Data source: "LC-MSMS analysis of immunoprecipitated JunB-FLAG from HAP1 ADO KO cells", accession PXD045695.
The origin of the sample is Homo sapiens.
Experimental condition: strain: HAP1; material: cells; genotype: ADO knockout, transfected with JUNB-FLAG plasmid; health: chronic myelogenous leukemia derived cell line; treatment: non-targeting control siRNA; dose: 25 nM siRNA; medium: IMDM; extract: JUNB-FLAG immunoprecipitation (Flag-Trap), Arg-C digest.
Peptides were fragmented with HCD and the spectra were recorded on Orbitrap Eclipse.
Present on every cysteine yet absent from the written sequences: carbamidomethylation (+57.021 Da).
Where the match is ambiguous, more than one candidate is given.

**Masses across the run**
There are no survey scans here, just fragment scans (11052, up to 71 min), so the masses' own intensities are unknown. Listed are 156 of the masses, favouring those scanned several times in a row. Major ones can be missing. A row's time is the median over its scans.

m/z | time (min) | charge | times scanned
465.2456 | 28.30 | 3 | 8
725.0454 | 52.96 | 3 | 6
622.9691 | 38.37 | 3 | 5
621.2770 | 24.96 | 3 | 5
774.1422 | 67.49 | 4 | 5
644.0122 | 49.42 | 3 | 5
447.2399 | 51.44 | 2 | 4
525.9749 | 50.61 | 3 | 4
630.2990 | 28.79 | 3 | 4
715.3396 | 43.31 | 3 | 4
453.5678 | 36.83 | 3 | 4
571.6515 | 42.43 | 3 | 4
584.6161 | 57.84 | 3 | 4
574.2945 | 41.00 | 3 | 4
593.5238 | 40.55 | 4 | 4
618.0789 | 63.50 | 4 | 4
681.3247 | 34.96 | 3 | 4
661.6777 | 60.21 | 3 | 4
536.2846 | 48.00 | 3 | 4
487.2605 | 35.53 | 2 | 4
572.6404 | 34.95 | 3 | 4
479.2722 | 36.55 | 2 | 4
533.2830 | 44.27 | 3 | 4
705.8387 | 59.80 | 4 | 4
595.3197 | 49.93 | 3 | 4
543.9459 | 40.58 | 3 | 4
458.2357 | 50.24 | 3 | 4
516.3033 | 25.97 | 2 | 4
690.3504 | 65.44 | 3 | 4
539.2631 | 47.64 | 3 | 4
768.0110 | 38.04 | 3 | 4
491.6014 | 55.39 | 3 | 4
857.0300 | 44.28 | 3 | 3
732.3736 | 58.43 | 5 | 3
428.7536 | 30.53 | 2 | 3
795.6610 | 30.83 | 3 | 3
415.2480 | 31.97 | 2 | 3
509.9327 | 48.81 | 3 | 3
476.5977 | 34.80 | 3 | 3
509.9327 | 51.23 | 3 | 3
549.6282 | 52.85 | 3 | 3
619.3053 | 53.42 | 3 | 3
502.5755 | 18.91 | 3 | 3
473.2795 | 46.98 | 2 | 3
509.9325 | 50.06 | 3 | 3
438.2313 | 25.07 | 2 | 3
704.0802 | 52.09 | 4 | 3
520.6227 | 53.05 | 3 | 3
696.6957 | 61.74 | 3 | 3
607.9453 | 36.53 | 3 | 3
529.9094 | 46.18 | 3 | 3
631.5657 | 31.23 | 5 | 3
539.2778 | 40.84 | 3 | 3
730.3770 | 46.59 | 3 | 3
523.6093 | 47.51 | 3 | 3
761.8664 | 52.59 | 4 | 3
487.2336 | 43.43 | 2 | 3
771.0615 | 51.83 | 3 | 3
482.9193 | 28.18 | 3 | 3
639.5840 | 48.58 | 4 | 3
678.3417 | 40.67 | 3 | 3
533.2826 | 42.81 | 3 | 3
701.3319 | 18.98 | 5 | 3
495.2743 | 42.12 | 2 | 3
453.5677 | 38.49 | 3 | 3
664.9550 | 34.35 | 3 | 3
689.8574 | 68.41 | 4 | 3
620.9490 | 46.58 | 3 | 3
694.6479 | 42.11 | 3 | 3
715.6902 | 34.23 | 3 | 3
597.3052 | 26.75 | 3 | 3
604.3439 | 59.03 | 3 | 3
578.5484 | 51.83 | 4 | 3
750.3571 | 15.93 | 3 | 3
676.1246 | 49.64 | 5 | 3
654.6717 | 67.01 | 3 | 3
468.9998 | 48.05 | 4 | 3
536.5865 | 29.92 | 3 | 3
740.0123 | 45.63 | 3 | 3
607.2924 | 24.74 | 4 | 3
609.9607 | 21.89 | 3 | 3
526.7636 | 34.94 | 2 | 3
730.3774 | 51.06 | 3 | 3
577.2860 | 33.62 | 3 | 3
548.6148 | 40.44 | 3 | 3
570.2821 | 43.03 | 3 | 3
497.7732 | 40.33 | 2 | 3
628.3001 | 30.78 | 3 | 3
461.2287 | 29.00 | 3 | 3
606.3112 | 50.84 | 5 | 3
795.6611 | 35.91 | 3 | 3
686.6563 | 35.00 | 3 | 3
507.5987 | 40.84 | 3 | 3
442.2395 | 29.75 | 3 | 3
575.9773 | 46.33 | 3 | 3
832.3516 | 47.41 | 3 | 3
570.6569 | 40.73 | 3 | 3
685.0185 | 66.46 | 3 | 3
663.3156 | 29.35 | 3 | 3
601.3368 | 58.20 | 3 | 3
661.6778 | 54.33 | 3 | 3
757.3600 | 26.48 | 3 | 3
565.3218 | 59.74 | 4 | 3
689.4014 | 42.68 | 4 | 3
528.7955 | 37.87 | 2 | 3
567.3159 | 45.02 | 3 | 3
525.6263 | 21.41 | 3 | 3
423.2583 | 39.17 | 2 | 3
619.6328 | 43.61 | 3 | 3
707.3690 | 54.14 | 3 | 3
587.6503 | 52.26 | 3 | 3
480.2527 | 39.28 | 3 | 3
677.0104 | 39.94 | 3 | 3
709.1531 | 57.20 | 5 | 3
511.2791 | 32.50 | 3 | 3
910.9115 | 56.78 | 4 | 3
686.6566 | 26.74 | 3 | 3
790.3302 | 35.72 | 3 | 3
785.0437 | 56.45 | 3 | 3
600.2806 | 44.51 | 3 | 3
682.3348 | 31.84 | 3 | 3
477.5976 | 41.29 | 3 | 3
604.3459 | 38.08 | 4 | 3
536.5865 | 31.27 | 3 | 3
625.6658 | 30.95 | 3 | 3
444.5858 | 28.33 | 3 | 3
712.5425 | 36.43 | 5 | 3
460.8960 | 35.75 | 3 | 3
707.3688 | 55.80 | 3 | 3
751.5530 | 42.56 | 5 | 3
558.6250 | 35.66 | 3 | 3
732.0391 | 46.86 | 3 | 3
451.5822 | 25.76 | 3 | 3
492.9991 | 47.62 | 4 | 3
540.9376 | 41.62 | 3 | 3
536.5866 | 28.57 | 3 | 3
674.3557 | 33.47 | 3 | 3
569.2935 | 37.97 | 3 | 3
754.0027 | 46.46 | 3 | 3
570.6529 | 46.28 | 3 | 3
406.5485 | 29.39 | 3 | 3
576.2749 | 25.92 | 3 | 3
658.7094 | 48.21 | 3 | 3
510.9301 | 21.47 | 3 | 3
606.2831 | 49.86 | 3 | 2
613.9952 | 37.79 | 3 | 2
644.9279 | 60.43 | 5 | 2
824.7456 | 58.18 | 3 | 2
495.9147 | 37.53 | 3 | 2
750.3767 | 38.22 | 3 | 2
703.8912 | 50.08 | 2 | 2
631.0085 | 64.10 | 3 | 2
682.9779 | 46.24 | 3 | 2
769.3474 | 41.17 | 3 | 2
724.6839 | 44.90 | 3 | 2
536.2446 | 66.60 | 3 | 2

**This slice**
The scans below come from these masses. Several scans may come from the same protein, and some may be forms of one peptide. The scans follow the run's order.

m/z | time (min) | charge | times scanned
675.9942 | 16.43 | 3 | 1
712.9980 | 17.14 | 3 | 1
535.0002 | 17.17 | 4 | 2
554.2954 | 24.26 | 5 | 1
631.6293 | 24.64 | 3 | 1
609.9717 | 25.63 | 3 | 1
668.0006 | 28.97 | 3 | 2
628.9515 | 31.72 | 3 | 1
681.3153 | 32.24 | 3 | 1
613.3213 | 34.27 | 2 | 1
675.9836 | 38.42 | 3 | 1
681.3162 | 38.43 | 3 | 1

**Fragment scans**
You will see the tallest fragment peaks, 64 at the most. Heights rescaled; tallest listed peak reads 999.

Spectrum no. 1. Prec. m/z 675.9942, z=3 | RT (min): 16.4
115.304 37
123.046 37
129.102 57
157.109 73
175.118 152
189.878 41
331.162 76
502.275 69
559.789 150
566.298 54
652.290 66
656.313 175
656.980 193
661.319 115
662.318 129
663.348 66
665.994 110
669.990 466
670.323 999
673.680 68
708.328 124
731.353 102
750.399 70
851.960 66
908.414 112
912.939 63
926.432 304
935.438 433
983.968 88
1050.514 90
Putative peptide: RPSPQPSPRDQQSSSSER
Assignment confidence: near certain, 99%
Next best: none found
Source protein: Serine/arginine repetitive matrix protein 2 (SRRM2, Q9UQ35)
Peak labels:
y1-H2O 157.109
y1 175.118
b9++ 502.275
b10++ 559.789
b5 566.298
y6 652.290
b6 663.348
parent-H2O+++ 669.990
parent-NH3+++ 670.323
b13++ 731.353
b7 750.399
y8 908.414
b17++ 926.432
y17++ 935.438

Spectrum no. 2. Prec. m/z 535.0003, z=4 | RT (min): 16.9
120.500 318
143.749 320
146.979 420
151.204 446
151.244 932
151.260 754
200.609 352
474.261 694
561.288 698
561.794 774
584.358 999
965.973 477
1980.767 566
Putative peptide: GPSPEGSSSTESSPEHPPKSR
Assignment confidence: toss-up, 60%
Next best: none found
Source protein: Serine/arginine repetitive matrix protein 2 (SRRM2, Q9UQ35), if the peptide is right
Peak labels:
y8++ 474.261
y10++ 561.288
y10++ 13C 561.794
y5 584.358

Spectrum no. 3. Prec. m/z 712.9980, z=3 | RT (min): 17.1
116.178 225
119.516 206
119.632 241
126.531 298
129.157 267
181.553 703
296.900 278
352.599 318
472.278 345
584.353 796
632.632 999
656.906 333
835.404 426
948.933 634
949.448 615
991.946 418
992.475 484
Putative peptide: GPSPEGSSSTESSPEHPPKSR
Assignment confidence: toss-up, 60%
Next best: none found
Source protein: Serine/arginine repetitive matrix protein 2 (SRRM2, Q9UQ35), if the peptide is right
Peak labels:
y5 584.353
y18+++ 632.632
y16++ 835.404
y19++ 991.946

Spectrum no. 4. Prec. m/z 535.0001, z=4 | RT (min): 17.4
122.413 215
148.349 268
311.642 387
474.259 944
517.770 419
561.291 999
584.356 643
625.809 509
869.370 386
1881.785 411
Putative peptide: GPSPEGSSSTESSPEHPPKSR
Assignment confidence: very likely, 90%
Next best: none found
Source protein: Serine/arginine repetitive matrix protein 2 (SRRM2, Q9UQ35)
Peak labels:
y8++ 474.259
y9++ 517.770
y10++ 561.291
y5 584.356
y11++ 625.809
b10-H2O 869.370

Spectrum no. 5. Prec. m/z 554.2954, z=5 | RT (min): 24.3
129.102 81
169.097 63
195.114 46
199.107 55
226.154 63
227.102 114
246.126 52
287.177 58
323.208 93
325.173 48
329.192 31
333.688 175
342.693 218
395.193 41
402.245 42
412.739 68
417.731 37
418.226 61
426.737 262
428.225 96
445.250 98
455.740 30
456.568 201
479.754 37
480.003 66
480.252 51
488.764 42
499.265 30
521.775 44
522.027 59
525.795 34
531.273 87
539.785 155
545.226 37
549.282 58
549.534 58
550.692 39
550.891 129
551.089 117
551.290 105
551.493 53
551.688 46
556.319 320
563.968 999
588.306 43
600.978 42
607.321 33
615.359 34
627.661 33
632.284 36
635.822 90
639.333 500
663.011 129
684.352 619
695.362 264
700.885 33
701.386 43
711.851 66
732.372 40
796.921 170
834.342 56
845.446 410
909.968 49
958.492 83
Putative peptide: AREAKQPAPEPPKPYSLVRESSSSR
Assignment confidence: very likely, 90%
Next best: none found
Source protein: Serine/arginine repetitive matrix protein 2 (SRRM2, Q9UQ35)
Peak labels:
internal-PA 169.097
internal-PP 195.114
internal-PE-CO 199.107
internal-PK 226.154
internal-PE 227.102
internal-PPK 323.208
a3 329.192
b6-H2O++ 333.688
b6++ 342.693
internal-PAPE 395.193
b8-H2O++ 417.731
b8-NH3++ 418.226
b8++ 426.737
b4 428.225
y12+++ 456.568
y13+++ 499.265
b10-NH3++ 531.273
b10++ 539.785
parent-H2O^5 550.692
parent-NH3^5 550.891
parent-NH3^5 13C 551.089
parent-NH3^5 13C2 551.290
parent-NH3^5 13C3 551.493
b5 556.319
y15+++ 563.968
b11++ 588.306
y11++ 635.822
y17+++ 639.333
y18+++ 663.011
y12++ 684.352
y19+++ 695.362
b13++ 700.885
b13++ 13C 701.386
y14++ 796.921
y15++ 845.446
y16++ 909.968
y17++ 958.492

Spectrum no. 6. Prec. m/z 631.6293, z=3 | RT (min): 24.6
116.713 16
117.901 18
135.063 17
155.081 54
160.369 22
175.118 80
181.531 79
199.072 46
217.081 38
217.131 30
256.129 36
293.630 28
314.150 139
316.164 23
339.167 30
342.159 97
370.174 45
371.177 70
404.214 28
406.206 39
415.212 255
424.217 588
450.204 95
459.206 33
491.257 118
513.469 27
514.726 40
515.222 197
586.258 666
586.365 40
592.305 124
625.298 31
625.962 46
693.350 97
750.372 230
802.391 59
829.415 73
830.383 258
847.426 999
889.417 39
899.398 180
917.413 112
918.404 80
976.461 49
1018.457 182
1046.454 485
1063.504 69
Putative peptide: RGEGDAPFSEPGTTSTQR
Assignment confidence: near certain, 99%
Next best: none found
Source protein: Serine/arginine repetitive matrix protein 2 (SRRM2, Q9UQ35)
Peak labels:
internal-PG 155.081
y1 175.118
internal-SE-H2O 199.072
internal-SE 217.081
internal-PGT 256.129
b6++ 293.630
internal-APF 316.164
b7++ 342.159
y8-H2O++ 415.212
y8++ 424.217
b9-H2O++ 450.204
b9++ 459.206
y4 491.257
b10-H2O++ 514.726
b5 515.222
b6 586.258
y5 592.305
parent-NH3+++ 625.962
y6 693.350
y7 750.372
y8-H2O 829.415
b8 830.383
y8 847.426
a9 889.417
b9-H2O 899.398
b9 917.413
y9 976.461
a10 1018.457
b10 1046.454
y10 1063.504

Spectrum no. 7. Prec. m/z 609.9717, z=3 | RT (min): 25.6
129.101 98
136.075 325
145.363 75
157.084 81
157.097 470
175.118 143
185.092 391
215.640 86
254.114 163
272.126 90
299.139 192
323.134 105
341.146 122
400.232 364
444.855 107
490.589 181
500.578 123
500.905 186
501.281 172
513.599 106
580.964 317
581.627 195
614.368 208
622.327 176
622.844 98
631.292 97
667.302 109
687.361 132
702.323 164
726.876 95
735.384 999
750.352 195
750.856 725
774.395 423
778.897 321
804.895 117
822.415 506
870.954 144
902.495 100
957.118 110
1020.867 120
Putative peptide: SPSSPELNNKCLTPQR
Assignment confidence: near certain, 99%
Next best: none found
Source protein: Serine/arginine repetitive matrix protein 2 (SRRM2, Q9UQ35)
Peak labels:
a2 157.097
y1 175.118
b2 185.092
b3-H2O 254.114
b3 272.126
b4-H2O 341.146
y3 400.232
y4 501.281
y15+++ 580.964
y5 614.368
y10++ 622.327
y12-NH3++ 726.876
y12++ 735.384
y6 774.395
y13++ 778.897
y14++ 822.415
y15++ 870.954
y7 902.495

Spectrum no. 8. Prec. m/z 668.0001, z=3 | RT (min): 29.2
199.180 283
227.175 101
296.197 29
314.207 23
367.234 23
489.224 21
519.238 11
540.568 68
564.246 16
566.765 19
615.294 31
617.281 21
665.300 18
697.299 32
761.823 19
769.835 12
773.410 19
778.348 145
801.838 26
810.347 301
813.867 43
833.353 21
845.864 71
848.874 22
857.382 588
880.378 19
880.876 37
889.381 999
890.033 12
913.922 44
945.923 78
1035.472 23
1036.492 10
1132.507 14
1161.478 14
Putative peptide: SQSSKAAIPPPVYEEQDR
Assignment confidence: toss-up, 50%
Next best: none found
Source protein: Splicing factor 45 (RBM17, Q96I25), if the peptide is right
Peak labels:
y9++ 566.765
y10++ 615.294
b8 773.410
y8 1035.472
y9 1132.507

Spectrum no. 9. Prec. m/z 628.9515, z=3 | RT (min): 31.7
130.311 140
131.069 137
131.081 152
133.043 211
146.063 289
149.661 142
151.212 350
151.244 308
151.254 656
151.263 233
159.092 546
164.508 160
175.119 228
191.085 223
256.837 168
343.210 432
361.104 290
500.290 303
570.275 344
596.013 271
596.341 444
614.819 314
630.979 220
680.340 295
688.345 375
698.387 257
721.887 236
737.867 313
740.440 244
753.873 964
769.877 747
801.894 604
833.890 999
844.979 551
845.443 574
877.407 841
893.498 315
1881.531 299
Putative peptide: MSCFSRPSM[Oxidation]SPTPLDR
Assignment confidence: very likely, 90%
Next best: none found
Source protein: Serine/arginine repetitive matrix protein 2 (SRRM2, Q9UQ35)
Peak labels:
imm C(cam) 133.043
y1 175.119
a2 191.085
b3-H2O 361.104
y4 500.290
y12++ 680.340
y6 698.387
y13++ 753.873
y14-CH4SO++ 801.894
y14++ 833.890
y15++ 877.407

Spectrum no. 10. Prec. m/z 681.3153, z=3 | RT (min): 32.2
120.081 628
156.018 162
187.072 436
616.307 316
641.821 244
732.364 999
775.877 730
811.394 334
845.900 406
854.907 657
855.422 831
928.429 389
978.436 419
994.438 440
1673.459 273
Putative peptide: GEFSASPM[Oxidation]LKSGMSPEQSR
Assignment confidence: toss-up, 50%
Next best: GEFSASPMLKSGM[Oxidation]SPEQSR (toss-up, 40%)
Source protein: Serine/arginine repetitive matrix protein 2 (SRRM2, Q9UQ35)
Peak labels under the best match:
imm F 120.081
b2 187.072
y5 616.307
y13++ 732.364
y14++ 775.877
y15++ 811.394
y16-H2O++ 845.900
y16++ 854.907
y17++ 928.429
y9 978.436

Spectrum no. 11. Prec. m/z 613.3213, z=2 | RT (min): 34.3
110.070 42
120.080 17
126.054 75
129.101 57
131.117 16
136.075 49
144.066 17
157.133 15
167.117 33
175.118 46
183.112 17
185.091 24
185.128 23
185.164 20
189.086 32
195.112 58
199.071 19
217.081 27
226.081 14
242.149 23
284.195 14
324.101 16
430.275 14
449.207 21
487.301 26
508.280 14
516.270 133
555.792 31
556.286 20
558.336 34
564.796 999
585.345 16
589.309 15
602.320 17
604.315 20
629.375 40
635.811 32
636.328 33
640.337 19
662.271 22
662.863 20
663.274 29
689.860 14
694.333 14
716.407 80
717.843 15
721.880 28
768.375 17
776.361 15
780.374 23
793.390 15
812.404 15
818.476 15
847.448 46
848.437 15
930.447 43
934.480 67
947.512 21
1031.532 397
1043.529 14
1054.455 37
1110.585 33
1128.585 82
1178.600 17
Putative peptide: PPPSMSAAGLAAR
Assignment confidence: near certain, 99%
Next best: none found
Source protein: Serine/arginine repetitive matrix protein 2 (SRRM2, Q9UQ35)
Peak labels:
internal-LA-CO 157.133
a2 167.117
y1 175.118
internal-PS 185.091
internal-LA 185.128
b2 195.112
internal-AGL 242.149
y4 430.275
y5 487.301
y11++ 516.270
y12-H2O++ 555.792
y12-NH3++ 556.286
y6 558.336
y12++ 564.796
parent-H2O++ 604.315
y7 629.375
y8 716.407
y9 847.448
y10 934.480
y11 1031.532
y12-H2O 1110.585
y12 1128.585

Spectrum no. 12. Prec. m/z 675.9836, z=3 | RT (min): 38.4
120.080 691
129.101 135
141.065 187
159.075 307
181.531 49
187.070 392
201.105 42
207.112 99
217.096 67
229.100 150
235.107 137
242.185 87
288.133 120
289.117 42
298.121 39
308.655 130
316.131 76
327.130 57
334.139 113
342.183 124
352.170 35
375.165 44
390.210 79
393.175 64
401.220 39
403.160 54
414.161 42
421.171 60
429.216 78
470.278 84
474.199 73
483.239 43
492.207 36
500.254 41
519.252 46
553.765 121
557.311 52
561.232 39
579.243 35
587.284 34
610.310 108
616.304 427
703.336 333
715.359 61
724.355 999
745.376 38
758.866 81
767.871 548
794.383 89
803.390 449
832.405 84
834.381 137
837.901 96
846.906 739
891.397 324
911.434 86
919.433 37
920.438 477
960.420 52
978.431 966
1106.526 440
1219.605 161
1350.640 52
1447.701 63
Putative peptide: GEFSASPMLKSGMSPEQSR
Assignment confidence: near certain, 99%
Next best: none found
Source protein: Serine/arginine repetitive matrix protein 2 (SRRM2, Q9UQ35)
Peak labels:
imm F 120.080
a2 159.075
b2 187.070
internal-PM-CO 201.105
internal-FS-CO 207.112
internal-FS-H2O 217.096
internal-PM 229.100
internal-FS 235.107
internal-LK 242.185
y5++ 308.655
b3-H2O 316.131
b3 334.139
internal-PML 342.183
y6++ 352.170
y3 390.210
a4 393.175
b4-H2O 403.160
b4 421.171
internal-SPML 429.216
internal-PMLK 470.278
b5-H2O 474.199
b5 492.207
y4 519.252
y10++ 553.765
internal-PMLKS 557.311
b6-H2O 561.232
b6 579.243
y11++ 610.310
y5 616.304
y6 703.336
y13++ 724.355
y14-H2O++ 758.866
y14++ 767.871
y15-H2O++ 794.383
y15++ 803.390
y7 834.381
y16-H2O++ 837.901
y16++ 846.906
y8 891.397
y17-H2O++ 911.434
y17++ 920.438
y9-H2O 960.420
y9 978.431
y10 1106.526
y11 1219.605
y12 1350.640
y13 1447.701

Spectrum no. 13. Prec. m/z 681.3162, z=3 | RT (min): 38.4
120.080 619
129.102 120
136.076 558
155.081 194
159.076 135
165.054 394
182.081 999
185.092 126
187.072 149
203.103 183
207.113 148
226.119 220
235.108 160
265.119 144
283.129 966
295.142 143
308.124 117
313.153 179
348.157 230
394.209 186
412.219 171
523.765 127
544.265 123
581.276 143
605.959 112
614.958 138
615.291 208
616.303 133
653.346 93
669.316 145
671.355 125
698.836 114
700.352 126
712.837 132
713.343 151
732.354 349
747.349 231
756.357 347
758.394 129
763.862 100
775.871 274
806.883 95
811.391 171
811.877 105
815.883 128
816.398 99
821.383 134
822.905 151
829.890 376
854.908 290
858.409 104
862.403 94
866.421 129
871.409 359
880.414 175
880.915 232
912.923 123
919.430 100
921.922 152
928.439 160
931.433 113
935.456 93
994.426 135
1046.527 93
Compared with scan 12, the neutral mass is about 16.00 Da heavier. Recurring here: scan 12's b2 and y5. Moved by the same mass, divided by the ion's charge: scan 12's y9 to 994.426, y13++ to 732.354, y14++ to 775.871, y15++ to 811.391, y16++ to 854.908.
Putative peptide: GEFSASPMLKSGM[Oxidation]SPEQSR
Assignment confidence: very likely, 90%
Next best: none found
Source protein: Serine/arginine repetitive matrix protein 2 (SRRM2, Q9UQ35)
Peak labels:
imm F 120.080
a2 159.076
b2 187.072
y5 616.303
y13-CH4SO++ 700.352
y13++ 732.354
y14++ 775.871
y15++ 811.391
y16-CH4SO++ 822.905
y16++ 854.908
y17-H2O++ 919.430
y17++ 928.439
y9 994.426

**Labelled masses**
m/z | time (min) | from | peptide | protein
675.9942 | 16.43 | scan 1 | RPSPQPSPRDQQSSSSER | SRRM2
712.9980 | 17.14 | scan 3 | GPSPEGSSSTESSPEHPPKSR (uncertain) | SRRM2, if the peptide is right
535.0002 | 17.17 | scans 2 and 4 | GPSPEGSSSTESSPEHPPKSR | SRRM2
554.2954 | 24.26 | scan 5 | AREAKQPAPEPPKPYSLVRESSSSR | SRRM2
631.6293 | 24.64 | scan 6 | RGEGDAPFSEPGTTSTQR | SRRM2
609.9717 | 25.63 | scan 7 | SPSSPELNNKCLTPQR | SRRM2
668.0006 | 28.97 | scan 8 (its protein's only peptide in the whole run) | SQSSKAAIPPPVYEEQDR (uncertain) | RBM17, if the peptide is right (rests on one peptide)
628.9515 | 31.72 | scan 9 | MSCFSRPSM[Oxidation]SPTPLDR | SRRM2
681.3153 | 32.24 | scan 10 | GEFSASPM[Oxidation]LKSGMSPEQSR (site uncertain) | SRRM2
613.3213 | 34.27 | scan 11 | PPPSMSAAGLAAR | SRRM2
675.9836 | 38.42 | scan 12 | GEFSASPMLKSGMSPEQSR | SRRM2
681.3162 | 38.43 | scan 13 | GEFSASPMLKSGM[Oxidation]SPEQSR | SRRM2

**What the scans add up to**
- Scans 1, 4, 5, 6, 7, 9, 10, 11, 12 and 13: 8 peptides of Serine/arginine repetitive matrix protein 2 (SRRM2, Q9UQ35). These scans cover residues 157-181, 303-320, 1119-1137, 1499-1514, 1646-1666, 2114-2129, 2195-2207 and 2700-2717 of its 2752 residues. Scans 2 and 3 may belong here too.